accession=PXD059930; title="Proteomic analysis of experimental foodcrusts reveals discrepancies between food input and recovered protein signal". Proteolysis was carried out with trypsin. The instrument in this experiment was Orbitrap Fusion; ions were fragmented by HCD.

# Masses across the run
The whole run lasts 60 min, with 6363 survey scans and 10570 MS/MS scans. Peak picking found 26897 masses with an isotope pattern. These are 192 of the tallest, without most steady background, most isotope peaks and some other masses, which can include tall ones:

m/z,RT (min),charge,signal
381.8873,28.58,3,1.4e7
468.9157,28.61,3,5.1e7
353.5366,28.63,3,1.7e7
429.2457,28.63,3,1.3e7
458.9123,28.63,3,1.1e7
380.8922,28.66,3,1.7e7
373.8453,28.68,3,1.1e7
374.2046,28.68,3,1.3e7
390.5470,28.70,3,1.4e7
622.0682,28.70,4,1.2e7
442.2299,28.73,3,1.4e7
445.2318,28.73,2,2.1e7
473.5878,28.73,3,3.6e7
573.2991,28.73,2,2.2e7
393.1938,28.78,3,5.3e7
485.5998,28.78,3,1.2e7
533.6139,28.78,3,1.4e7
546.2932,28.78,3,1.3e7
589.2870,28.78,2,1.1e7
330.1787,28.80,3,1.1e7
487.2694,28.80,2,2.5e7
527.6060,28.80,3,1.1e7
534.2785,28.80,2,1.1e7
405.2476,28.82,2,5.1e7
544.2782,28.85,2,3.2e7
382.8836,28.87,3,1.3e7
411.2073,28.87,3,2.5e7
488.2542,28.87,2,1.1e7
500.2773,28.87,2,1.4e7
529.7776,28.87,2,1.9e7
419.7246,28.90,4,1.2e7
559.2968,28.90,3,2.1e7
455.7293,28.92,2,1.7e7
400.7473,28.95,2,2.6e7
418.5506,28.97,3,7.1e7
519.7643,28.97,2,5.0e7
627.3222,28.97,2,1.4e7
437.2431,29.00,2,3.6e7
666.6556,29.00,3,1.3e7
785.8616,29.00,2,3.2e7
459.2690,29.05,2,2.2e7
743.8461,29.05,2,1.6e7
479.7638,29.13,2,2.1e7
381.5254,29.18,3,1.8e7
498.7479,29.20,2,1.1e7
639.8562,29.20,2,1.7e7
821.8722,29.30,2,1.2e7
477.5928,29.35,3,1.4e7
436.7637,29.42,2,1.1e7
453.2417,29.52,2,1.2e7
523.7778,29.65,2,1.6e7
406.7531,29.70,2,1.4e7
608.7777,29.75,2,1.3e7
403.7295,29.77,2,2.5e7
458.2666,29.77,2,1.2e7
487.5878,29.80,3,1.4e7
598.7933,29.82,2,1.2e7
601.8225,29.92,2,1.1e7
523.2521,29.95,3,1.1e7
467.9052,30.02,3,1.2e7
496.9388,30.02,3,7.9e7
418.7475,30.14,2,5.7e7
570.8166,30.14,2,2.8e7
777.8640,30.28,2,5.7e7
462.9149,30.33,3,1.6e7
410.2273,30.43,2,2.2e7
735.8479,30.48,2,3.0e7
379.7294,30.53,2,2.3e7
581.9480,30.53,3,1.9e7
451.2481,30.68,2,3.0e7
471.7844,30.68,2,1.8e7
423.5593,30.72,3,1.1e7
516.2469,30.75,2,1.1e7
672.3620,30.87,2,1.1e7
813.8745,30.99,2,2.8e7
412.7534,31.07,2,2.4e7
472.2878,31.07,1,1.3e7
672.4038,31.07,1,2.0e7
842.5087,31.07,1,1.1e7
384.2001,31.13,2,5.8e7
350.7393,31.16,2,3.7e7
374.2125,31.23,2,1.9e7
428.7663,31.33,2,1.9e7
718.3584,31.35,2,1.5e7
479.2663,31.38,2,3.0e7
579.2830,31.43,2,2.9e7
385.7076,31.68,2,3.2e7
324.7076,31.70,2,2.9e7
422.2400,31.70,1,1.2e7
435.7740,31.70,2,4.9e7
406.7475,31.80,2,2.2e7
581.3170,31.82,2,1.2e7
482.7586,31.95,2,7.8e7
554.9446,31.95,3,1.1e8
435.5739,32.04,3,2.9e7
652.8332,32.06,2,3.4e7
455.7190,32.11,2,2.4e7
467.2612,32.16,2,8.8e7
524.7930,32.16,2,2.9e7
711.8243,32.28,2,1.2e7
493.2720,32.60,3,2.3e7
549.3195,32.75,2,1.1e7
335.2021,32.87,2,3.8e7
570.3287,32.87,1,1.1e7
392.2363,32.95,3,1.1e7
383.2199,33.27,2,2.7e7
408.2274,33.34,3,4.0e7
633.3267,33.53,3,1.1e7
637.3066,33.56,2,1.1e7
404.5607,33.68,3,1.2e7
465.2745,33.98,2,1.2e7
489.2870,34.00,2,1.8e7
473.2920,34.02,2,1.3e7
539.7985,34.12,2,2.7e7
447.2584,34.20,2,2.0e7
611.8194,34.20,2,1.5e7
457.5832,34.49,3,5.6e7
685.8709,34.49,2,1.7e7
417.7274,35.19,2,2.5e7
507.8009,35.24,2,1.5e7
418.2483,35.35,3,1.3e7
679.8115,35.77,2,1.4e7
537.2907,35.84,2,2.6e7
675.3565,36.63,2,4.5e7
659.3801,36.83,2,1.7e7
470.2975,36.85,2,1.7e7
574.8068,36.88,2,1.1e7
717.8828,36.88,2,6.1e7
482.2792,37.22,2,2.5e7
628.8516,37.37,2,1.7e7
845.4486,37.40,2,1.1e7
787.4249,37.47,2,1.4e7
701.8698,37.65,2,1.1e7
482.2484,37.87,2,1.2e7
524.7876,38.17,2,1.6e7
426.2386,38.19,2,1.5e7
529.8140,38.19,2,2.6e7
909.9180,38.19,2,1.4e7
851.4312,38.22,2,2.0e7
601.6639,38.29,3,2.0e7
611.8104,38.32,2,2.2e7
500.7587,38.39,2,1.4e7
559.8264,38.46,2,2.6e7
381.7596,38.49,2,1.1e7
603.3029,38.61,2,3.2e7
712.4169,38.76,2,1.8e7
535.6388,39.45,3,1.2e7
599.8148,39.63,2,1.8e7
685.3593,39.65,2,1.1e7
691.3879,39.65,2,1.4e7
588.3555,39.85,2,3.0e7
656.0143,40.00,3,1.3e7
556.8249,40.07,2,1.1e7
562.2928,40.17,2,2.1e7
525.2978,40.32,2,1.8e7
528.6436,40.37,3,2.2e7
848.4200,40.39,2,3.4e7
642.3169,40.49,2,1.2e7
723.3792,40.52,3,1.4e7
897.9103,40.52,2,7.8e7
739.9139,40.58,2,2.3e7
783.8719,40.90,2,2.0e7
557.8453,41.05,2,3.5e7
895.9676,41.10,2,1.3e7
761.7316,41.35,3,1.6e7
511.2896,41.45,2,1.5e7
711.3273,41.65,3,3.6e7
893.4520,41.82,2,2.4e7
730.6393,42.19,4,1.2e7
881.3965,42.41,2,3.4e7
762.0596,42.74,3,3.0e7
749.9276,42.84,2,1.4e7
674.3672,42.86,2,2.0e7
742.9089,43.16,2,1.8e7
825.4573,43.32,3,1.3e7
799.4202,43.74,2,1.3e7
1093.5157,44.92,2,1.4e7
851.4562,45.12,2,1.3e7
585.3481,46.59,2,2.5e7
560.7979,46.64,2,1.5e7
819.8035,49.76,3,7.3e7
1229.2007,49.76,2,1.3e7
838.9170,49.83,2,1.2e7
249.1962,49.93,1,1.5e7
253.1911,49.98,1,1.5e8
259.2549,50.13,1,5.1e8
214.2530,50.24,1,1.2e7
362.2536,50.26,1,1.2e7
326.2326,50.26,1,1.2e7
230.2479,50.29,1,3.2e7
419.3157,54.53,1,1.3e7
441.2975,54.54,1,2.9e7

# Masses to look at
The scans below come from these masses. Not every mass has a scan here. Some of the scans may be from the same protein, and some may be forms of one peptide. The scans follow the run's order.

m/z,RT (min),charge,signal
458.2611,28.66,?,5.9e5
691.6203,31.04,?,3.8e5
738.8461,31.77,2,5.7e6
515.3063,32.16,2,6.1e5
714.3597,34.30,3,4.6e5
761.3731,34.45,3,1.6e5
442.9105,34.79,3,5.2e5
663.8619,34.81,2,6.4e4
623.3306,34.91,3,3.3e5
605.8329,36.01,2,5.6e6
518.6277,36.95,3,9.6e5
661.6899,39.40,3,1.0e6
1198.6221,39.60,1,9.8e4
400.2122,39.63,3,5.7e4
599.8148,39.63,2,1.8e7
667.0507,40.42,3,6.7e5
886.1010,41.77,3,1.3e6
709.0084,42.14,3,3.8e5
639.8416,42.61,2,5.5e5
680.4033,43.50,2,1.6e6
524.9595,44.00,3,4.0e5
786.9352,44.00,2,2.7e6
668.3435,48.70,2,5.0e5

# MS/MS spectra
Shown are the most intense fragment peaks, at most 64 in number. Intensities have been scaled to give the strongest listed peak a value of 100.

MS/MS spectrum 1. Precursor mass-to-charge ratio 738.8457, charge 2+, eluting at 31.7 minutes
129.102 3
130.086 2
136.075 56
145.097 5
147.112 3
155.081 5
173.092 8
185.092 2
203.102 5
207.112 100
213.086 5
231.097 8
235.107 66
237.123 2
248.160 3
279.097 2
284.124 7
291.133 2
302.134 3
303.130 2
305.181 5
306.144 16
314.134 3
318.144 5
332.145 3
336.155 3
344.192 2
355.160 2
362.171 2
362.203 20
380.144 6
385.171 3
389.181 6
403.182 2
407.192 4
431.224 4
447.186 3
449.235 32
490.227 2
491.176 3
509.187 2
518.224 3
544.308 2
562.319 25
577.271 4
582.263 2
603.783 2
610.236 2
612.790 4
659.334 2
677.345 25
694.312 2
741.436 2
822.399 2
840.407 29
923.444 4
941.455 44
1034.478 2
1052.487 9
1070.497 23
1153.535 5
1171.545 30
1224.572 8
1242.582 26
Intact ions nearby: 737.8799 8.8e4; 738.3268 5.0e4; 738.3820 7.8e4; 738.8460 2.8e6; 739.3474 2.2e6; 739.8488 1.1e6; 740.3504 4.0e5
Interpretation: AYATETYDLSGGTK
Est. probability: 99%
From: rRNA N-glycosylase (BVRB_4g097610, A0A0J8E469)
Ions assigned:
129.102 3 y1-H2O
130.086 2 y1-NH3
136.075 56 imm Y
145.097 5 AT-CO internal
147.112 3 y1
155.081 5 AT-H2O internal
173.092 8 AT internal
185.092 2 n/a
203.102 5 TE-CO internal
207.112 100 a2
213.086 5 TE-H2O internal
231.097 8 TE internal
235.107 66 b2
237.123 2 n/a
248.160 3 y2
279.097 2 YD internal
284.124 7 ATE-H2O internal
291.133 2 n/a
302.134 3 ATE internal
303.130 2 SGGT internal
305.181 5 y3
306.144 16 b3
314.134 3 TET-H2O internal
318.144 5 YAT-H2O internal
332.145 3 TET internal
336.155 3 YAT internal
344.192 2 y4-H2O
355.160 2 n/a
362.171 2 n/a
362.203 20 y4
380.144 6 TYD internal
385.171 3 n/a
389.181 6 b4-H2O
403.182 2 ATET internal
407.192 4 b4
431.224 4 y5-H2O
447.186 3 n/a
449.235 32 y5
490.227 2 n/a
491.176 3 n/a
509.187 2 ETYD internal
518.224 3 b5-H2O
544.308 2 y6-H2O
562.319 25 y6
577.271 4 y11-H2O^2+
582.263 2 n/a
603.783 2 n/a
610.236 2 n/a
612.790 4 y12-H2O^2+
659.334 2 y7-H2O
677.345 25 y7
694.312 2 n/a
741.436 2 n/a
822.399 2 y8-H2O
840.407 29 y8
923.444 4 y9-H2O
941.455 44 y9
1034.478 2 n/a
1052.487 9 y10-H2O
1070.497 23 y10
1153.535 5 y11-H2O
1171.545 30 y11
1224.572 8 y12-H2O
1242.582 26 y12

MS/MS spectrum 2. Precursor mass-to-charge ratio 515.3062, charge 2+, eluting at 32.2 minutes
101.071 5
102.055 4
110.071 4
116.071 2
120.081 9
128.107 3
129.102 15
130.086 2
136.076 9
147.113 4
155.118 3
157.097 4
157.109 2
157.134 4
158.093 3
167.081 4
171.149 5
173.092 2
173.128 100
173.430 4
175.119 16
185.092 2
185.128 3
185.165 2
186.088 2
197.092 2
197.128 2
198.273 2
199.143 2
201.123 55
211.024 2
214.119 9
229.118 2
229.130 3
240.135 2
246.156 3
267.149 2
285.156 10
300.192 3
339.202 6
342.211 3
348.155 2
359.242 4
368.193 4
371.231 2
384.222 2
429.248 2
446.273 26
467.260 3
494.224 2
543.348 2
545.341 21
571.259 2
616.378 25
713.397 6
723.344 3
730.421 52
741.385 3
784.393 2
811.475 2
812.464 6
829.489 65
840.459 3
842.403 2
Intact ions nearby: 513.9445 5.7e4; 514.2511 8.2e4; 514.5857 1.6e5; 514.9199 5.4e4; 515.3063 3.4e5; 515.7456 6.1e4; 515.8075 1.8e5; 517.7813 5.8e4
Interpretation: TVVNAVSLAR
Est. probability: 99%
From: beta-aspartyl-peptidase (BVRB_5g113530, A0A0J8CB59)
Ions assigned:
101.071 5 n/a
102.055 4 n/a
110.071 4 n/a
116.071 2 n/a
120.081 9 n/a
128.107 3 n/a
129.102 15 n/a
130.086 2 n/a
136.076 9 n/a
147.113 4 n/a
155.118 3 n/a
157.097 4 n/a
157.109 2 y1-H2O
157.134 4 LA-CO internal
158.093 3 y1-NH3
167.081 4 n/a
171.149 5 VV-CO internal
173.092 2 n/a
173.128 100 a2
173.430 4 n/a
175.119 16 y1
185.092 2 n/a
185.128 3 LA internal
185.165 2 n/a
186.088 2 NA internal
197.092 2 n/a
197.128 2 n/a
198.273 2 n/a
199.143 2 VV internal
201.123 55 b2
211.024 2 n/a
214.119 9 VN internal
229.118 2 n/a
229.130 3 y2-NH3
240.135 2 n/a
246.156 3 y2
267.149 2 n/a
285.156 10 VNA internal
300.192 3 b3
339.202 6 n/a
342.211 3 y3-NH3
348.155 2 n/a
359.242 4 y3
368.193 4 n/a
371.231 2 AVSL internal
384.222 2 VVNA internal
429.248 2 y4-NH3
446.273 26 y4
467.260 3 b5-H2O
494.224 2 n/a
543.348 2 n/a
545.341 21 y5
571.259 2 n/a
616.378 25 y6
713.397 6 y7-NH3
723.344 3 n/a
730.421 52 y7
741.385 3 n/a
784.393 2 n/a
811.475 2 y8-H2O
812.464 6 y8-NH3
829.489 65 y8
840.459 3 n/a
842.403 2 n/a

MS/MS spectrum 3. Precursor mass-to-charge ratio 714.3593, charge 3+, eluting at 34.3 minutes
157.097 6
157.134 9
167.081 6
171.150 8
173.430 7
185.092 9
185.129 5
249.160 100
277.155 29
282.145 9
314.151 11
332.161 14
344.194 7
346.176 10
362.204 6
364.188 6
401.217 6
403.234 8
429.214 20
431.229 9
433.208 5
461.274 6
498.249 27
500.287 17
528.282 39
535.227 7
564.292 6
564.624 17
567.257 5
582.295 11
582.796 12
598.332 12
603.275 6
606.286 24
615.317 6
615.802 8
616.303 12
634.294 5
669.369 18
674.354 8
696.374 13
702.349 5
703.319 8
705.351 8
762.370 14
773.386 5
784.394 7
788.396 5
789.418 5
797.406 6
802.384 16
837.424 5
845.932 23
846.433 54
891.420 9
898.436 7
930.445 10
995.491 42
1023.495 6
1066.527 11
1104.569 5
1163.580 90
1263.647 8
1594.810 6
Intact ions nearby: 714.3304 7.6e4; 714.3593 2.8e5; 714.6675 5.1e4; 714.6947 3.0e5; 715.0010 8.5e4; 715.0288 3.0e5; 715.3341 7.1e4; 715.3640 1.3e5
Interpretation: YISSPPSFVPAPNDAHVQSK
Est. probability: 99%
From: Alpha/beta hydrolase fold-3 domain-containing protein (BVRB_012960, A0A0J8DW49)
Ions assigned:
157.097 6 SP-CO internal
157.134 9 n/a
167.081 6 SP-H2O internal
171.150 8 n/a
173.430 7 n/a
185.092 9 SP internal
185.129 5 n/a
249.160 100 a2
277.155 29 b2
282.145 9 SPP internal
314.151 11 PSF-H2O internal
332.161 14 PSF internal
344.194 7 y3-H2O
346.176 10 b3-H2O
362.204 6 y3
364.188 6 b3
401.217 6 n/a
403.234 8 n/a
429.214 20 PPSF internal
431.229 9 PSFV internal
433.208 5 b4-H2O
461.274 6 y4
498.249 27 y9^2+
500.287 17 n/a
528.282 39 PPSFV internal
535.227 7 PNDAH internal
564.292 6 n/a
564.624 17 n/a
567.257 5 n/a
582.295 11 y11^2+
582.796 12 y11^2+ iso1
598.332 12 y5
603.275 6 n/a
606.286 24 n/a
615.317 6 n/a
615.802 8 n/a
616.303 12 n/a
634.294 5 PNDAHV internal
669.369 18 y6
674.354 8 n/a
696.374 13 n/a
702.349 5 n/a
703.319 8 n/a
705.351 8 n/a
762.370 14 n/a
773.386 5 n/a
784.394 7 y7
788.396 5 y15-H2O^2+
789.418 5 n/a
797.406 6 y15^2+
802.384 16 n/a
837.424 5 y16-NH3^2+
845.932 23 y16^2+
846.433 54 n/a
891.420 9 n/a
898.436 7 y8
930.445 10 n/a
995.491 42 y9
1023.495 6 n/a
1066.527 11 y10
1104.569 5 n/a
1163.580 90 y11
1263.647 8 n/a
1594.810 6 n/a

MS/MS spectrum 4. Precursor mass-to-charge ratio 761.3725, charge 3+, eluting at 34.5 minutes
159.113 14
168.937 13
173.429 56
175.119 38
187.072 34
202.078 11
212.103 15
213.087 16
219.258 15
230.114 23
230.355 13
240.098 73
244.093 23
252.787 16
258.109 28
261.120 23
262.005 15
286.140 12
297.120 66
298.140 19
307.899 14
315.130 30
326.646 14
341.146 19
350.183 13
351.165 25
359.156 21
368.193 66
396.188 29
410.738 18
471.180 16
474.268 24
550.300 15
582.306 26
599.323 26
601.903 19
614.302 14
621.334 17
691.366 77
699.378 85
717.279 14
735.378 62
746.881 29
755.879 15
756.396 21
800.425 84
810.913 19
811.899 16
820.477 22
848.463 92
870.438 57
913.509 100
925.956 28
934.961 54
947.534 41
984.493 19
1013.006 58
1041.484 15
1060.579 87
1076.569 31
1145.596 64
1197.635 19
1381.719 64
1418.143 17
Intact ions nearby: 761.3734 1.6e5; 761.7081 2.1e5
Interpretation: EQGVETQEPSHFITPANIER
Est. probability: 99%
From: beta-aspartyl-peptidase (BVRB_5g113530, A0A0J8CB59)
Ions assigned:
159.113 14 n/a
168.937 13 n/a
173.429 56 n/a
175.119 38 y1
187.072 34 n/a
202.078 11 n/a
212.103 15 n/a
213.087 16 n/a
219.258 15 n/a
230.114 23 a2
230.355 13 n/a
240.098 73 b2-H2O
244.093 23 n/a
252.787 16 n/a
258.109 28 b2
261.120 23 n/a
262.005 15 n/a
286.140 12 GVE internal
297.120 66 b3-H2O
298.140 19 n/a
307.899 14 n/a
315.130 30 b3
326.646 14 n/a
341.146 19 ETQ-H2O internal
350.183 13 n/a
351.165 25 n/a
359.156 21 ETQ internal
368.193 66 n/a
396.188 29 b4-H2O
410.738 18 n/a
471.180 16 n/a
474.268 24 n/a
550.300 15 n/a
582.306 26 PSHFI internal
599.323 26 y10^2+
601.903 19 n/a
614.302 14 n/a
621.334 17 n/a
691.366 77 y12^2+
699.378 85 y6
717.279 14 n/a
735.378 62 n/a
746.881 29 y13-H2O^2+
755.879 15 y13^2+
756.396 21 n/a
800.425 84 y7
810.913 19 y14-H2O^2+
811.899 16 n/a
820.477 22 n/a
848.463 92 n/a
870.438 57 y15^2+
913.509 100 y8
925.956 28 y16-H2O^2+
934.961 54 y16^2+
947.534 41 n/a
984.493 19 y17^2+
1013.006 58 y18^2+
1041.484 15 n/a
1060.579 87 y9
1076.569 31 n/a
1145.596 64 n/a
1197.635 19 y10
1381.719 64 y12
1418.143 17 n/a

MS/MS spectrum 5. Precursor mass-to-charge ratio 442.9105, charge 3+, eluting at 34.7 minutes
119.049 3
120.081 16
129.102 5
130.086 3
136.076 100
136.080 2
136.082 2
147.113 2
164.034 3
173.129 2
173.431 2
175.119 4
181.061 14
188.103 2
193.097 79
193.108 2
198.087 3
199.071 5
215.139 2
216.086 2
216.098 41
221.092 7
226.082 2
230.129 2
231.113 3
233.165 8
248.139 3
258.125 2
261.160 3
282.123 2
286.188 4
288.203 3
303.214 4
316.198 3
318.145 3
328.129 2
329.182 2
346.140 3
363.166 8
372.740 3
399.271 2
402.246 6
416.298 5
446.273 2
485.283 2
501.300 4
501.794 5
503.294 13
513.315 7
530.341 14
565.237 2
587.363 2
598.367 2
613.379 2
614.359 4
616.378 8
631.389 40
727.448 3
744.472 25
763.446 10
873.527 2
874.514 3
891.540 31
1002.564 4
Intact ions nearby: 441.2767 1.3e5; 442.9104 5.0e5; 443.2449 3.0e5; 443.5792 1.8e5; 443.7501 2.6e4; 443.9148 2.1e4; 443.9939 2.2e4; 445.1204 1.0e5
Interpretation: GYSQFLTNLRK
Est. probability: 99%
From: rRNA N-glycosylase (BVRB_4g097610, A0A0J8E469)
Ions assigned:
119.049 3 n/a
120.081 16 imm F
129.102 5 y1-H2O
130.086 3 y1-NH3
136.076 100 imm Y
136.080 2 n/a
136.082 2 n/a
147.113 2 y1
164.034 3 n/a
173.129 2 n/a
173.431 2 n/a
175.119 4 n/a
181.061 14 n/a
188.103 2 SQ-CO internal
193.097 79 a2
193.108 2 n/a
198.087 3 SQ-H2O internal
199.071 5 n/a
215.139 2 LT internal
216.086 2 n/a
216.098 41 SQ internal
221.092 7 b2
226.082 2 n/a
230.129 2 n/a
231.113 3 n/a
233.165 8 FL-CO internal
248.139 3 n/a
258.125 2 n/a
261.160 3 FL internal
282.123 2 n/a
286.188 4 y2-NH3
288.203 3 n/a
303.214 4 y2
316.198 3 y5^2+
318.145 3 n/a
328.129 2 n/a
329.182 2 LTN internal
346.140 3 n/a
363.166 8 SQF internal
372.740 3 y6^2+
399.271 2 y3-NH3
402.246 6 n/a
416.298 5 y3
446.273 2 y7^2+
485.283 2 TNLR internal
501.300 4 y8-H2O^2+
501.794 5 y8-NH3^2+
503.294 13 n/a
513.315 7 y4-NH3
530.341 14 y4
565.237 2 b5-H2O
587.363 2 n/a
598.367 2 n/a
613.379 2 y5-H2O
614.359 4 y5-NH3
616.378 8 n/a
631.389 40 y5
727.448 3 y6-NH3
744.472 25 y6
763.446 10 n/a
873.527 2 y7-H2O
874.514 3 y7-NH3
891.540 31 y7
1002.564 4 y8-NH3

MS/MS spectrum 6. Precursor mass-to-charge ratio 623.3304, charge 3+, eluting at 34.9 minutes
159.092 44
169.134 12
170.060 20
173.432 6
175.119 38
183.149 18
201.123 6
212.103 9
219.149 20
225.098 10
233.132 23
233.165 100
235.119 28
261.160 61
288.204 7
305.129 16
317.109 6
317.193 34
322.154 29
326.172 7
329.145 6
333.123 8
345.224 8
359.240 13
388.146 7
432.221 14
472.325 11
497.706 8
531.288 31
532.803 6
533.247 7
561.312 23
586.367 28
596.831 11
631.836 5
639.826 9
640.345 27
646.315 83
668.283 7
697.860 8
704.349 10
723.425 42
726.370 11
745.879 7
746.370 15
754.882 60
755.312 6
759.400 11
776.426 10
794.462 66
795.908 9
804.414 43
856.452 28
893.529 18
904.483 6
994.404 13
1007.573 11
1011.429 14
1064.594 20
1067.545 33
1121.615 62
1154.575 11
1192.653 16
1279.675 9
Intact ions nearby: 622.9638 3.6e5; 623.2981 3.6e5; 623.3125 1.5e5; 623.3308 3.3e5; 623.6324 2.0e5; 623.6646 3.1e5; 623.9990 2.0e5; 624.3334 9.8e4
Interpretation: IFVGGDSAGGNVAHNLAIR
Est. probability: 99%
From: Alpha/beta hydrolase fold-3 domain-containing protein (BVRB_012960, A0A0J8DW49)
Ions assigned:
159.092 44 n/a
169.134 12 n/a
170.060 20 n/a
173.432 6 n/a
175.119 38 y1
183.149 18 n/a
201.123 6 n/a
212.103 9 n/a
219.149 20 n/a
225.098 10 n/a
233.132 23 n/a
233.165 100 a2
235.119 28 n/a
261.160 61 b2
288.204 7 y2
305.129 16 n/a
317.109 6 GGDS internal
317.193 34 n/a
322.154 29 n/a
326.172 7 n/a
329.145 6 VGGD internal
333.123 8 n/a
345.224 8 n/a
359.240 13 y3
388.146 7 n/a
432.221 14 n/a
472.325 11 y4
497.706 8 n/a
531.288 31 n/a
532.803 6 y10^2+
533.247 7 n/a
561.312 23 y11^2+
586.367 28 y5
596.831 11 y12^2+
631.836 5 y13-NH3^2+
639.826 9 n/a
640.345 27 y13^2+
646.315 83 n/a
668.283 7 n/a
697.860 8 y14^2+
704.349 10 n/a
723.425 42 y6
726.370 11 y15^2+
745.879 7 y16-H2O^2+
746.370 15 b16-H2O^2+
754.882 60 y16^2+
755.312 6 n/a
759.400 11 n/a
776.426 10 n/a
794.462 66 y7
795.908 9 y17-NH3^2+
804.414 43 y17^2+
856.452 28 n/a
893.529 18 y8
904.483 6 n/a
994.404 13 n/a
1007.573 11 y9
1011.429 14 n/a
1064.594 20 y10
1067.545 33 n/a
1121.615 62 y11
1154.575 11 n/a
1192.653 16 y12
1279.675 9 y13

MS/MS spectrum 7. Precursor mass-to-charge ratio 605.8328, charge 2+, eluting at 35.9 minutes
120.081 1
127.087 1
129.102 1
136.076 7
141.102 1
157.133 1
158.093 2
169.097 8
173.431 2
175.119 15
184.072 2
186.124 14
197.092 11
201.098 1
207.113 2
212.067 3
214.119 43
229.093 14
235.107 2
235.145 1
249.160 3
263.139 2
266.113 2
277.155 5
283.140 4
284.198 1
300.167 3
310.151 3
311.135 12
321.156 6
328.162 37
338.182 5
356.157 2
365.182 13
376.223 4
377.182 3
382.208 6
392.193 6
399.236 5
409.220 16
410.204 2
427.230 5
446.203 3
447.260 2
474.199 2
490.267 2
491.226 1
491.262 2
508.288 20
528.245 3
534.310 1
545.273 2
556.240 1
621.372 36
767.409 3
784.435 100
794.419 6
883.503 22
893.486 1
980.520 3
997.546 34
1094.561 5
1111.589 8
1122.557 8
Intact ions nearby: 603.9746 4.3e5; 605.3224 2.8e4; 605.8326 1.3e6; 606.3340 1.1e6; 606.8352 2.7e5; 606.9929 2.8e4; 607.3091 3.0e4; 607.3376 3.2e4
Interpretation: VNNVYLVAYR
Est. probability: 99%
From: rRNA N-glycosylase (BVRB_4g097610, A0A0J8E469)
Ions assigned:
120.081 1 n/a
127.087 1 n/a
129.102 1 n/a
136.076 7 imm Y
141.102 1 n/a
157.133 1 n/a
158.093 2 y1-NH3
169.097 8 n/a
173.431 2 n/a
175.119 15 y1
184.072 2 n/a
186.124 14 a2
197.092 11 b2-NH3
201.098 1 NN-CO internal
207.113 2 AY-CO internal
212.067 3 n/a
214.119 43 b2
229.093 14 NN internal
235.107 2 AY internal
235.145 1 VY-CO internal
249.160 3 YL-CO internal
263.139 2 VY internal
266.113 2 n/a
277.155 5 YL internal
283.140 4 n/a
284.198 1 LVA internal
300.167 3 a3
310.151 3 b3-H2O
311.135 12 b3-NH3
321.156 6 y2-NH3
328.162 37 b3
338.182 5 y2
356.157 2 n/a
365.182 13 n/a
376.223 4 VYL internal
377.182 3 NVY internal
382.208 6 n/a
392.193 6 y3-NH3
399.236 5 a4
409.220 16 y3
410.204 2 b4-NH3
427.230 5 b4
446.203 3 n/a
447.260 2 YLVA internal
474.199 2 n/a
490.267 2 NVYL internal
491.226 1 NNVY internal
491.262 2 y4-NH3
508.288 20 y4
528.245 3 n/a
534.310 1 n/a
545.273 2 n/a
556.240 1 n/a
621.372 36 y5
767.409 3 y6-NH3
784.435 100 y6
794.419 6 n/a
883.503 22 y7
893.486 1 n/a
980.520 3 y8-NH3
997.546 34 y8
1094.561 5 y9-NH3
1111.589 8 y9
1122.557 8 n/a

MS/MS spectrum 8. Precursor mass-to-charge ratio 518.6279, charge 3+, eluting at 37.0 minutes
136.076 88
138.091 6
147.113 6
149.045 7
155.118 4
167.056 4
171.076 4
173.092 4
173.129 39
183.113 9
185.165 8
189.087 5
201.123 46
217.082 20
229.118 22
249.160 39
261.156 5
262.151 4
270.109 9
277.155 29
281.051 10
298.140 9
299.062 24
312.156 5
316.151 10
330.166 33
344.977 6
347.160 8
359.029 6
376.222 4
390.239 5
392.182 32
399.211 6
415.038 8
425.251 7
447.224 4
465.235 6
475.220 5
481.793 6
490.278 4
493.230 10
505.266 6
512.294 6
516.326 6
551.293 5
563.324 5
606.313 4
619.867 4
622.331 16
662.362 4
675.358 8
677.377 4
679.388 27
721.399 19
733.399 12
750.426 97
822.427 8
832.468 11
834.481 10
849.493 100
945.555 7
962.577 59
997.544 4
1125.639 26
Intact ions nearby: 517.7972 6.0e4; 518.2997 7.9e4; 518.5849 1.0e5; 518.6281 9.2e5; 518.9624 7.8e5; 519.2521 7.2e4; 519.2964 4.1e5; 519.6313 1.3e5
Interpretation: VNNVYLVAYRVGGK as its M+2 isotope
Est. probability: 99%
From: rRNA N-glycosylase (BVRB_4g097610, A0A0J8E469)
Ions assigned:
136.076 88 imm Y
138.091 6 n/a
147.113 6 y1
149.045 7 n/a
155.118 4 n/a
167.056 4 n/a
171.076 4 n/a
173.092 4 n/a
173.129 39 n/a
183.113 9 n/a
185.165 8 n/a
189.087 5 n/a
201.123 46 n/a
217.082 20 n/a
229.118 22 n/a
249.160 39 YL-CO internal
261.156 5 y3
262.151 4 n/a
270.109 9 n/a
277.155 29 YL internal
281.051 10 n/a
298.140 9 n/a
299.062 24 n/a
312.156 5 n/a
316.151 10 n/a
330.166 33 n/a
344.977 6 n/a
347.160 8 n/a
359.029 6 n/a
376.222 4 VYL internal
390.239 5 n/a
392.182 32 n/a
399.211 6 n/a
415.038 8 n/a
425.251 7 y8^2+
447.224 4 n/a
465.235 6 n/a
475.220 5 n/a
481.793 6 y9^2+
490.278 4 VAYR internal
493.230 10 n/a
505.266 6 n/a
512.294 6 n/a
516.326 6 y5
551.293 5 n/a
563.324 5 y10^2+
606.313 4 n/a
619.867 4 n/a
622.331 16 n/a
662.362 4 y6-NH3
675.358 8 n/a
677.377 4 n/a
679.388 27 y6
721.399 19 n/a
733.399 12 y7-NH3
750.426 97 y7
822.427 8 n/a
832.468 11 y8-NH3
834.481 10 n/a
849.493 100 y8
945.555 7 y9-NH3
962.577 59 y9
997.544 4 n/a
1125.639 26 y10

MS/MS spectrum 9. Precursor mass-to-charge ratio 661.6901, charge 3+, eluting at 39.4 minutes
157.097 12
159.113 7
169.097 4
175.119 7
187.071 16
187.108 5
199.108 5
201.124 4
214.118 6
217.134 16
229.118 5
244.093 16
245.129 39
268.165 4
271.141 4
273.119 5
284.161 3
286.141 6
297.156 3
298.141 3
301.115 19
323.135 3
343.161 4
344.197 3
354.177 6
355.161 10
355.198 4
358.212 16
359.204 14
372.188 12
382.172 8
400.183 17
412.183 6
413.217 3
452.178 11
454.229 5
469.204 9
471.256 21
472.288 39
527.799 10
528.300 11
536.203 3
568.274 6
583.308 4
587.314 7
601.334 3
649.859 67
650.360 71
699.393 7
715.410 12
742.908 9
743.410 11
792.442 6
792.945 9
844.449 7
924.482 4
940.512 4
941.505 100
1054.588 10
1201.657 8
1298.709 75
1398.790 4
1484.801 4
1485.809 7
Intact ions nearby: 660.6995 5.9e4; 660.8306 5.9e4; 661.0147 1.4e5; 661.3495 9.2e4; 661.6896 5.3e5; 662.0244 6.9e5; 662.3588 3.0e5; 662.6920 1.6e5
Interpretation: VGGGEVSVPFLPEKDIPSR
Est. probability: 99%
From: DNA damage-inducible protein 1 (BVRB_4g091100, A0A0J8F9V0)
Ions assigned:
157.097 12 b2
159.113 7 VS-CO internal
169.097 4 VS-H2O internal
175.119 7 y1
187.071 16 GE internal
187.108 5 VS internal
199.108 5 n/a
201.124 4 EV-CO internal
214.118 6 b3
217.134 16 PF-CO internal
229.118 5 EV internal
244.093 16 GGE internal
245.129 39 PF internal
268.165 4 n/a
271.141 4 b4
273.119 5 n/a
284.161 3 SVP internal
286.141 6 GEV internal
297.156 3 n/a
298.141 3 n/a
301.115 19 GGGE internal
323.135 3 n/a
343.161 4 GGEV internal
344.197 3 VPF internal
354.177 6 n/a
355.161 10 n/a
355.198 4 PEK internal
358.212 16 y6^2+
359.204 14 y3
372.188 12 a5
382.172 8 b5-H2O
400.183 17 b5
412.183 6 n/a
413.217 3 n/a
452.178 11 n/a
454.229 5 n/a
469.204 9 n/a
471.256 21 y8^2+
472.288 39 y4
527.799 10 y9^2+
528.300 11 y9^2+ iso1
536.203 3 n/a
568.274 6 b7-H2O
583.308 4 PEKDI internal
587.314 7 y5
601.334 3 y10^2+
649.859 67 y11^2+
650.360 71 y11^2+ iso1
699.393 7 y12^2+
715.410 12 y6
742.908 9 y13^2+
743.410 11 y13^2+ iso1
792.442 6 y14^2+
792.945 9 y14^2+ iso1
844.449 7 y7
924.482 4 y8-NH3
940.512 4 n/a
941.505 100 y8
1054.588 10 y9
1201.657 8 y10
1298.709 75 y11
1398.790 4 n/a
1484.801 4 y13
1485.809 7 n/a

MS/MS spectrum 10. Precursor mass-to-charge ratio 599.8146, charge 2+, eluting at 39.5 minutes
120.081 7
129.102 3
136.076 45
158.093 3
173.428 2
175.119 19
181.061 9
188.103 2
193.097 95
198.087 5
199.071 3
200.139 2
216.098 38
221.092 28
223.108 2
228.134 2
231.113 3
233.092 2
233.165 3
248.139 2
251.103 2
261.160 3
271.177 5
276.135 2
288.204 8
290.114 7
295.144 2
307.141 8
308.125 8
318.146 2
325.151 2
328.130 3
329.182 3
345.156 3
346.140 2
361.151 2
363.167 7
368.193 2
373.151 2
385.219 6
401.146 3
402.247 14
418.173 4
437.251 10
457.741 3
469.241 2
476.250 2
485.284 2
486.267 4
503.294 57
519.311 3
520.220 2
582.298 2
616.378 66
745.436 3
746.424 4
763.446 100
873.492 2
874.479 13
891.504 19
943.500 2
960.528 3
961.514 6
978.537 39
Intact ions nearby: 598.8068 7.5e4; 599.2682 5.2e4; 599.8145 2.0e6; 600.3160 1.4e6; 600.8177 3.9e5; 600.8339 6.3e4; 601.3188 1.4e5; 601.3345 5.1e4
Relative to scan 5, this peptide measures about 128.10 Da lighter. Recurring here: that scan's b2. Moved by the same mass: that scan's y2 to 175.119 (y1 here), y3 to 288.204 (y2 here), y4 to 402.247 (y3 here), y5 to 503.294 (y4 here), y6 to 616.378 (y5 here).
Interpretation: GYSQFLTNLR
Est. probability: 99%
From: rRNA N-glycosylase (BVRB_4g097610, A0A0J8E469)
Ions assigned:
120.081 7 imm F
129.102 3 n/a
136.076 45 imm Y
158.093 3 y1-NH3
173.428 2 n/a
175.119 19 y1
181.061 9 n/a
188.103 2 SQ-CO internal
193.097 95 a2
198.087 5 SQ-H2O internal
199.071 3 n/a
200.139 2 NL-CO internal
216.098 38 SQ internal
221.092 28 b2
223.108 2 YS-CO internal
228.134 2 NL internal
231.113 3 n/a
233.092 2 YS-H2O internal
233.165 3 FL-CO internal
248.139 2 QF-CO internal
251.103 2 YS internal
261.160 3 FL internal
271.177 5 y2-NH3
276.135 2 QF internal
288.204 8 y2
290.114 7 b3-H2O
295.144 2 n/a
307.141 8 n/a
308.125 8 b3
318.146 2 n/a
325.151 2 n/a
328.130 3 n/a
329.182 3 LTN internal
345.156 3 SQF-H2O internal
346.140 2 n/a
361.151 2 n/a
363.167 7 SQF internal
368.193 2 n/a
373.151 2 n/a
385.219 6 y3-NH3
401.146 3 n/a
402.247 14 y3
418.173 4 b4-H2O
437.251 10 y7-H2O^2+
457.741 3 n/a
469.241 2 n/a
476.250 2 SQFL internal
485.284 2 y4-H2O
486.267 4 y4-NH3
503.294 57 y4
519.311 3 n/a
520.220 2 n/a
582.298 2 n/a
616.378 66 y5
745.436 3 y6-H2O
746.424 4 y6-NH3
763.446 100 y6
873.492 2 y7-H2O
874.479 13 y7-NH3
891.504 19 y7
943.500 2 n/a
960.528 3 y8-H2O
961.514 6 y8-NH3
978.537 39 y8

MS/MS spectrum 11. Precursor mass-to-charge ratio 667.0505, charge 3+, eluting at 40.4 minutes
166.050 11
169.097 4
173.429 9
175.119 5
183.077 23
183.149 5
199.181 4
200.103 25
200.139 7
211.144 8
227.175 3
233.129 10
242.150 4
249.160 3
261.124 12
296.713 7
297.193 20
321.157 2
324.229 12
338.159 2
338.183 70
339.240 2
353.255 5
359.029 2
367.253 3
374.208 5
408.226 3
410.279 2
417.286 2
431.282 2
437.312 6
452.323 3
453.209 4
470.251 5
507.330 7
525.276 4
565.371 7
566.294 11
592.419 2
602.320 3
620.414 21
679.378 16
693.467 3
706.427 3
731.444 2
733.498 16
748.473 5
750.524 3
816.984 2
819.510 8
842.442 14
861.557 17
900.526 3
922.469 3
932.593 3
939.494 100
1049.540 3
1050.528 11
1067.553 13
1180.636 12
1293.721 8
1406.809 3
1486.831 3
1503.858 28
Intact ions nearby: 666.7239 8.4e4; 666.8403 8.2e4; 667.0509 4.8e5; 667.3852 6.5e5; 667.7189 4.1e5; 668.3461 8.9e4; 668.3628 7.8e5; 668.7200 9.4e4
Interpretation: AQPAKPIIIQPYIIDYR
Est. probability: 99%
From: Alpha/beta hydrolase fold-3 domain-containing protein (BVRB_012960, A0A0J8DW49)
Ions assigned:
166.050 11 n/a
169.097 4 PA internal
173.429 9 n/a
175.119 5 y1
183.077 23 b2-NH3
183.149 5 PI-CO internal
199.181 4 II-CO internal
200.103 25 b2
200.139 7 AK internal
211.144 8 PI internal
227.175 3 II internal
233.129 10 PY-CO internal
242.150 4 IQ internal
249.160 3 n/a
261.124 12 PY internal
296.713 7 n/a
297.193 20 PAK internal
321.157 2 y2-NH3
324.229 12 PII internal
338.159 2 n/a
338.183 70 y2
339.240 2 KPI internal
353.255 5 n/a
359.029 2 n/a
367.253 3 n/a
374.208 5 PYI internal
408.226 3 n/a
410.279 2 AKPI internal
417.286 2 n/a
431.282 2 n/a
437.312 6 PIII internal
452.323 3 KPII internal
453.209 4 y3
470.251 5 y7^2+
507.330 7 PAKPI internal
525.276 4 y8-H2O^2+
565.371 7 PIIIQ internal
566.294 11 y4
592.419 2 n/a
602.320 3 PYIID internal
620.414 21 PAKPII internal
679.378 16 y5
693.467 3 n/a
706.427 3 b7
731.444 2 n/a
733.498 16 n/a
748.473 5 n/a
750.524 3 n/a
816.984 2 n/a
819.510 8 b8
842.442 14 y6
861.557 17 n/a
900.526 3 y15^2+
922.469 3 y7-NH3
932.593 3 b9
939.494 100 y7
1049.540 3 y8-H2O
1050.528 11 y8-NH3
1067.553 13 y8
1180.636 12 y9
1293.721 8 y10
1406.809 3 y11
1486.831 3 y12-NH3
1503.858 28 y12

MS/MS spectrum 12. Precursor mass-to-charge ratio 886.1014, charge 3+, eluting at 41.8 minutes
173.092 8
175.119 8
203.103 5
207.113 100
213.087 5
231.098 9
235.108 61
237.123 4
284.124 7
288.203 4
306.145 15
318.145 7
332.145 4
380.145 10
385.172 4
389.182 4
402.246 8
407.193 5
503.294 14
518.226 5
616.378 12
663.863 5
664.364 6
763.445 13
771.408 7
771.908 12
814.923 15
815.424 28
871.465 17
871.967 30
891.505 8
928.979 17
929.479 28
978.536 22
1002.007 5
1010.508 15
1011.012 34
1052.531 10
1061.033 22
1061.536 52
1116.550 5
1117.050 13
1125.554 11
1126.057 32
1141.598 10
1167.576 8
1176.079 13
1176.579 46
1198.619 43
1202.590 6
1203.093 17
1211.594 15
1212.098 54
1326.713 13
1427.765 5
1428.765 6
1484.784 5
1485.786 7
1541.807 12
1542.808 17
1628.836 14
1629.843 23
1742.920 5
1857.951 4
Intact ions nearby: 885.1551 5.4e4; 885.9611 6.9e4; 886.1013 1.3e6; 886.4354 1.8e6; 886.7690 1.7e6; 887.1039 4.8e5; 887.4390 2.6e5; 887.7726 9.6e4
Compared with scan 1, this peptide measures about 1179.61 Da heavier. Recurring here: scan 1's b2, b3 and b4. Shifted by that mass: that scan's y1 to 1326.713 (y11 here), y2 to 1427.765 (y12 here), y3 to 1484.784 (y13 here), y4 to 1541.807 (y14 here), y5 to 1628.836 (y15 here).
Interpretation: AYATETYDLSGGTKGYSQFLTNLR
Est. probability: 99%
From: rRNA N-glycosylase (BVRB_4g097610, A0A0J8E469)
Ions assigned:
173.092 8 AT internal
175.119 8 y1
203.103 5 TE-CO internal
207.113 100 a2
213.087 5 TE-H2O internal
231.098 9 TE internal
235.108 61 b2
237.123 4 n/a
284.124 7 n/a
288.203 4 y2
306.145 15 b3
318.145 7 n/a
332.145 4 TET internal
380.145 10 TYD internal
385.172 4 n/a
389.182 4 b4-H2O
402.246 8 y3
407.193 5 b4
503.294 14 y4
518.226 5 b5-H2O
616.378 12 y5
663.863 5 y11^2+
664.364 6 y11^2+ iso1
763.445 13 y6
771.408 7 y14^2+
771.908 12 y14^2+ iso1
814.923 15 y15^2+
815.424 28 y15^2+ iso1
871.465 17 y16^2+
871.967 30 y16^2+ iso1
891.505 8 y7
928.979 17 y17^2+
929.479 28 y17^2+ iso1
978.536 22 y8
1002.007 5 n/a
1010.508 15 y18^2+
1011.012 34 y18^2+ iso1
1052.531 10 y19-NH3^2+
1061.033 22 y19^2+
1061.536 52 y19^2+ iso1
1116.550 5 y20-H2O^2+
1117.050 13 y20-NH3^2+
1125.554 11 y20^2+
1126.057 32 n/a
1141.598 10 y9
1167.576 8 y21-NH3^2+
1176.079 13 y21^2+
1176.579 46 n/a
1198.619 43 y10
1202.590 6 y22-H2O^2+
1203.093 17 y22-NH3^2+
1211.594 15 y22^2+
1212.098 54 n/a
1326.713 13 y11
1427.765 5 y12
1428.765 6 y12 iso1
1484.784 5 y13
1485.786 7 y13 iso1
1541.807 12 y14
1542.808 17 y14 iso1
1628.836 14 y15
1629.843 23 y15 iso1
1742.920 5 n/a
1857.951 4 n/a

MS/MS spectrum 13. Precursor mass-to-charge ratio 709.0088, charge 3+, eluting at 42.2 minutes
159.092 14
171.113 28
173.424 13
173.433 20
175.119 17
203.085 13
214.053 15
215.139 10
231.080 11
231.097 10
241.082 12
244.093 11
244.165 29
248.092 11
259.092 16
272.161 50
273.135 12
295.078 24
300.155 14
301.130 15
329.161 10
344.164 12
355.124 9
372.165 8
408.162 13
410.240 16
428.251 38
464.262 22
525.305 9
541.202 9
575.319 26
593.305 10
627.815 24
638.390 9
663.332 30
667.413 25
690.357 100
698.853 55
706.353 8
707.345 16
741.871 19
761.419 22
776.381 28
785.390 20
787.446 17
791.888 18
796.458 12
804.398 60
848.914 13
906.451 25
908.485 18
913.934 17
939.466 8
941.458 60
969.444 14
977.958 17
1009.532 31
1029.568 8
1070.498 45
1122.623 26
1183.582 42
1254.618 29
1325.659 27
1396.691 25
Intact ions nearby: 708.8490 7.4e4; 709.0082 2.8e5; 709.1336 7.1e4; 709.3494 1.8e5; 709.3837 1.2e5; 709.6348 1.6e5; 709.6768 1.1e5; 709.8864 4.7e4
Interpretation: GIEENWAAALEHNPEAFAR
Est. probability: 99%
From: DNA damage-inducible protein 1 (BVRB_4g091100, A0A0J8F9V0)
Ions assigned:
159.092 14 imm W
171.113 28 b2
173.424 13 n/a
173.433 20 n/a
175.119 17 y1
203.085 13 n/a
214.053 15 n/a
215.139 10 n/a
231.080 11 n/a
231.097 10 EE-CO internal
241.082 12 EE-H2O internal
244.093 11 EN internal
244.165 29 n/a
248.092 11 n/a
259.092 16 EE internal
272.161 50 a3
273.135 12 NW-CO internal
295.078 24 n/a
300.155 14 b3
301.130 15 NW internal
329.161 10 WAA internal
344.164 12 n/a
355.124 9 n/a
372.165 8 NWA internal
408.162 13 n/a
410.240 16 n/a
428.251 38 n/a
464.262 22 y4
525.305 9 n/a
541.202 9 n/a
575.319 26 n/a
593.305 10 y5
627.815 24 y11^2+
638.390 9 n/a
663.332 30 y12^2+
667.413 25 n/a
690.357 100 y6
698.853 55 y13^2+
706.353 8 n/a
707.345 16 n/a
741.871 19 n/a
761.419 22 n/a
776.381 28 n/a
785.390 20 n/a
787.446 17 n/a
791.888 18 y14^2+
796.458 12 n/a
804.398 60 y7
848.914 13 y15^2+
906.451 25 n/a
908.485 18 n/a
913.934 17 n/a
939.466 8 n/a
941.458 60 y8
969.444 14 y17-NH3^2+
977.958 17 y17^2+
1009.532 31 n/a
1029.568 8 n/a
1070.498 45 y9
1122.623 26 n/a
1183.582 42 y10
1254.618 29 y11
1325.659 27 y12
1396.691 25 y13

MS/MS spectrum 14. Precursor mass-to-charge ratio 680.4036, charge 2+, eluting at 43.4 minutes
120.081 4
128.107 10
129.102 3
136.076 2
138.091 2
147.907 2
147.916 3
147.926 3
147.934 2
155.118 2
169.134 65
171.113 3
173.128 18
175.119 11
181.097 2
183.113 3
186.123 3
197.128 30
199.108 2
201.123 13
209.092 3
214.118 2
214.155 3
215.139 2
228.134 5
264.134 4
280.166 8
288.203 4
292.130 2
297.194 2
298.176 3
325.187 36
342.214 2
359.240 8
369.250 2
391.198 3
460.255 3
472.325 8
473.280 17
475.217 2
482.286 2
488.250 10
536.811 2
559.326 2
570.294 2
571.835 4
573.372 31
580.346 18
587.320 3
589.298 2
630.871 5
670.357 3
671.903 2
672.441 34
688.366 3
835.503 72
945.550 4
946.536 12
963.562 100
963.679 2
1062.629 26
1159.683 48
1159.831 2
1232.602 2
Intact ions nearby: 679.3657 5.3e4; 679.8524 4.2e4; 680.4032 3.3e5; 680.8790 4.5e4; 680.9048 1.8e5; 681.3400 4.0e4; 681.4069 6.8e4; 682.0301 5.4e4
Interpretation: VTPVQYVTLAIR
Est. probability: 99%
From: rRNA N-glycosylase (BVRB_4g097610, A0A0J8E469)
Ions assigned:
120.081 4 n/a
128.107 10 n/a
129.102 3 n/a
136.076 2 imm Y
138.091 2 n/a
147.907 2 n/a
147.916 3 n/a
147.926 3 n/a
147.934 2 n/a
155.118 2 n/a
169.134 65 PV-CO internal
171.113 3 TP-CO internal
173.128 18 a2
175.119 11 y1
181.097 2 TP-H2O internal
183.113 3 b2-H2O
186.123 3 n/a
197.128 30 PV internal
199.108 2 TP internal
201.123 13 b2
209.092 3 n/a
214.118 2 n/a
214.155 3 n/a
215.139 2 TL internal
228.134 5 VQ internal
264.134 4 QY-CO internal
280.166 8 b3-H2O
288.203 4 y2
292.130 2 QY internal
297.194 2 n/a
298.176 3 b3
325.187 36 PVQ internal
342.214 2 y3-NH3
359.240 8 y3
369.250 2 n/a
391.198 3 VQY internal
460.255 3 n/a
472.325 8 y4
473.280 17 y8-H2O^2+
475.217 2 n/a
482.286 2 y8^2+
488.250 10 PVQY internal
536.811 2 n/a
559.326 2 n/a
570.294 2 n/a
571.835 4 y10-NH3^2+
573.372 31 y5
580.346 18 y10^2+
587.320 3 PVQYV internal
589.298 2 n/a
630.871 5 y11^2+
670.357 3 b6-H2O
671.903 2 n/a
672.441 34 y6
688.366 3 b6
835.503 72 y7
945.550 4 y8-H2O
946.536 12 y8-NH3
963.562 100 y8
963.679 2 n/a
1062.629 26 y9
1159.683 48 y10
1159.831 2 n/a
1232.602 2 n/a

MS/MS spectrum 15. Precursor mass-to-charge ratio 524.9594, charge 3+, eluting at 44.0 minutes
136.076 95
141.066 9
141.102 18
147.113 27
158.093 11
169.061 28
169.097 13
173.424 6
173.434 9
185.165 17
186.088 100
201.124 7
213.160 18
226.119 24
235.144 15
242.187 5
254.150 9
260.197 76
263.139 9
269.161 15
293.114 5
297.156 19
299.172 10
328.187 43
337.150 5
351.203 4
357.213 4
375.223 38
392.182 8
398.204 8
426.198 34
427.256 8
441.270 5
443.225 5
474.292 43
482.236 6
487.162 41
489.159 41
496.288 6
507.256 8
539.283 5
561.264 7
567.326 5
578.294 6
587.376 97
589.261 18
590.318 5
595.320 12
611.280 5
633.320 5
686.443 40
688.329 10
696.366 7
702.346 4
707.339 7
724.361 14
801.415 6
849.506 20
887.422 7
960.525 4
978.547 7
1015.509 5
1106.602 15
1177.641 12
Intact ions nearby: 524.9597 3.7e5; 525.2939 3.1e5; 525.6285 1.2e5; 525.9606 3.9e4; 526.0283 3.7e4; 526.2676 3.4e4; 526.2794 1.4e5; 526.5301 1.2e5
Interpretation: ANLPAGAEYVLVDLK
Est. probability: 99%
From: rRNA N-glycosylase (BVRB_4g097610, A0A0J8E469)
Ions assigned:
136.076 95 imm Y
141.066 9 n/a
141.102 18 PA-CO internal
147.113 27 y1
158.093 11 a2
169.061 28 b2-NH3
169.097 13 PA internal
173.424 6 n/a
173.434 9 n/a
185.165 17 VL-CO internal
186.088 100 b2
201.124 7 n/a
213.160 18 VL internal
226.119 24 PAG internal
235.144 15 YV-CO internal
242.187 5 y2-H2O
254.150 9 n/a
260.197 76 y2
263.139 9 YV internal
269.161 15 n/a
293.114 5 EY internal
297.156 19 PAGA internal
299.172 10 b3
328.187 43 LVD internal
337.150 5 n/a
351.203 4 n/a
357.213 4 y3-H2O
375.223 38 y3
392.182 8 EYV internal
398.204 8 n/a
426.198 34 PAGAE internal
427.256 8 VLVD internal
441.270 5 LVDL internal
443.225 5 n/a
474.292 43 y4
482.236 6 n/a
487.162 41 n/a
489.159 41 n/a
496.288 6 n/a
507.256 8 b6-NH3
539.283 5 n/a
561.264 7 n/a
567.326 5 a7
578.294 6 b7-NH3
587.376 97 y5
589.261 18 PAGAEY internal
590.318 5 n/a
595.320 12 b7
611.280 5 n/a
633.320 5 n/a
686.443 40 y6
688.329 10 n/a
696.366 7 a8
702.346 4 n/a
707.339 7 b8-NH3
724.361 14 b8
801.415 6 n/a
849.506 20 y7
887.422 7 b9
960.525 4 n/a
978.547 7 y8
1015.509 5 n/a
1106.602 15 y10
1177.641 12 y11

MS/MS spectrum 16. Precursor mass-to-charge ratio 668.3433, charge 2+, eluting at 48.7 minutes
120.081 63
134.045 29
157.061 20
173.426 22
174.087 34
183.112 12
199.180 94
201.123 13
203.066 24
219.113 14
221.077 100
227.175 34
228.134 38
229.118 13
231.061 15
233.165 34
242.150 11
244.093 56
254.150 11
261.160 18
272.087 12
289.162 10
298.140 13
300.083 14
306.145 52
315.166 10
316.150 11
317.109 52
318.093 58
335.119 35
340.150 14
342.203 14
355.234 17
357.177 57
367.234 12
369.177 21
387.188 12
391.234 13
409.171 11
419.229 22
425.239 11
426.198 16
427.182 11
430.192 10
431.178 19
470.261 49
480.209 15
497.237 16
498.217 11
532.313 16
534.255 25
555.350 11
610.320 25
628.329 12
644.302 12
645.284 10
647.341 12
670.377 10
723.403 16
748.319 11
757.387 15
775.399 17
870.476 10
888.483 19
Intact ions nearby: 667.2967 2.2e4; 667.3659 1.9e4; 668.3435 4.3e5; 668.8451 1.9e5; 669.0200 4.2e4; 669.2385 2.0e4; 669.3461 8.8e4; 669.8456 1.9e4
Interpretation: LIQDLSAFINSD
Est. probability: 99%
From: Alpha/beta hydrolase fold-3 domain-containing protein (BVRB_012960, A0A0J8DW49)
Ions assigned:
120.081 63 imm F
134.045 29 y1
157.061 20 n/a
173.426 22 n/a
174.087 34 n/a
183.112 12 LS-H2O internal
199.180 94 a2
201.123 13 LS internal
203.066 24 y2-H2O
219.113 14 AF internal
221.077 100 y2
227.175 34 b2
228.134 38 IN internal
229.118 13 DL internal
231.061 15 n/a
233.165 34 FI-CO internal
242.150 11 IQ internal
244.093 56 QD internal
254.150 11 n/a
261.160 18 FI internal
272.087 12 n/a
289.162 10 n/a
298.140 13 DLS-H2O internal
300.083 14 n/a
306.145 52 SAF internal
315.166 10 INS internal
316.150 11 DLS internal
317.109 52 y3-H2O
318.093 58 y3-NH3
335.119 35 y3
340.150 14 n/a
342.203 14 n/a
355.234 17 b3
357.177 57 IQD internal
367.234 12 n/a
369.177 21 n/a
387.188 12 DLSA internal
391.234 13 n/a
409.171 11 n/a
419.229 22 LSAF internal
425.239 11 n/a
426.198 16 n/a
427.182 11 n/a
430.192 10 y4-H2O
431.178 19 y4-NH3
470.261 49 b4
480.209 15 n/a
497.237 16 n/a
498.217 11 n/a
532.313 16 n/a
534.255 25 n/a
555.350 11 n/a
610.320 25 n/a
628.329 12 n/a
644.302 12 n/a
645.284 10 n/a
647.341 12 n/a
670.377 10 b6
723.403 16 b7-H2O
748.319 11 n/a
757.387 15 n/a
775.399 17 n/a
870.476 10 b8-H2O
888.483 19 b8

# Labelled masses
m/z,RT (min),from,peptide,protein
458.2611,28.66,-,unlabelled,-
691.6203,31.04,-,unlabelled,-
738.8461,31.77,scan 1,AYATETYDLSGGTK,rRNA N-glycosylase (A0A0J8E469)
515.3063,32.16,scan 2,TVVNAVSLAR,beta-aspartyl-peptidase (A0A0J8CB59)
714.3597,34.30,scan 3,YISSPPSFVPAPNDAHVQSK,Alpha/beta hydrolase fold-3 domain-containing protein (A0A0J8DW49)
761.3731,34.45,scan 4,EQGVETQEPSHFITPANIER,beta-aspartyl-peptidase (A0A0J8CB59)
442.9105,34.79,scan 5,GYSQFLTNLRK,rRNA N-glycosylase (A0A0J8E469)
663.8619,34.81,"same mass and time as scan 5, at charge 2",GYSQFLTNLRK,rRNA N-glycosylase (A0A0J8E469)
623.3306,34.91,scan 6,IFVGGDSAGGNVAHNLAIR,Alpha/beta hydrolase fold-3 domain-containing protein (A0A0J8DW49)
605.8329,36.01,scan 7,VNNVYLVAYR,rRNA N-glycosylase (A0A0J8E469)
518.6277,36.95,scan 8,VNNVYLVAYRVGGK as its M+2 isotope,rRNA N-glycosylase (A0A0J8E469)
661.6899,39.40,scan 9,VGGGEVSVPFLPEKDIPSR,DNA damage-inducible protein 1 (A0A0J8F9V0)
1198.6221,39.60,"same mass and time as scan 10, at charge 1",GYSQFLTNLR,rRNA N-glycosylase (A0A0J8E469)
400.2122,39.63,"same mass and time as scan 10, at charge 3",GYSQFLTNLR,rRNA N-glycosylase (A0A0J8E469)
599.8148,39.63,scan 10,GYSQFLTNLR,rRNA N-glycosylase (A0A0J8E469)
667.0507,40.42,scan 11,AQPAKPIIIQPYIIDYR,Alpha/beta hydrolase fold-3 domain-containing protein (A0A0J8DW49)
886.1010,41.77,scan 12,AYATETYDLSGGTKGYSQFLTNLR,rRNA N-glycosylase (A0A0J8E469)
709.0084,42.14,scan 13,GIEENWAAALEHNPEAFAR,DNA damage-inducible protein 1 (A0A0J8F9V0)
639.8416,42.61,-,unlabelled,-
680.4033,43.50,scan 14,VTPVQYVTLAIR,rRNA N-glycosylase (A0A0J8E469)
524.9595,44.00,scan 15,ANLPAGAEYVLVDLK,rRNA N-glycosylase (A0A0J8E469)
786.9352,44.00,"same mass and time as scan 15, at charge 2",ANLPAGAEYVLVDLK,rRNA N-glycosylase (A0A0J8E469)
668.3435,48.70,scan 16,LIQDLSAFINSD,Alpha/beta hydrolase fold-3 domain-containing protein (A0A0J8DW49)

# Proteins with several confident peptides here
- Scans 1, 5, 7, 8, 10, 12, 14 and 15: 8 peptides of rRNA N-glycosylase (BVRB_4g097610, A0A0J8E469). These scans cover residues 39-63 and 78-118 of its 325 residues.
- Scans 2 and 4: 2 peptides of beta-aspartyl-peptidase (BVRB_5g113530, A0A0J8CB59). These scans cover residues 100-109 and 131-150 of its 316 residues.
- Scans 3, 6, 11 and 16: 4 peptides of Alpha/beta hydrolase fold-3 domain-containing protein (BVRB_012960, A0A0J8DW49). These scans cover residues 34-50, 57-76, 191-209 and 339-350 of its 350 residues.
- Scans 9 and 13: 2 peptides of DNA damage-inducible protein 1 (BVRB_4g091100, A0A0J8F9V0). These scans cover residues 177-195 and 306-324 of its 410 residues.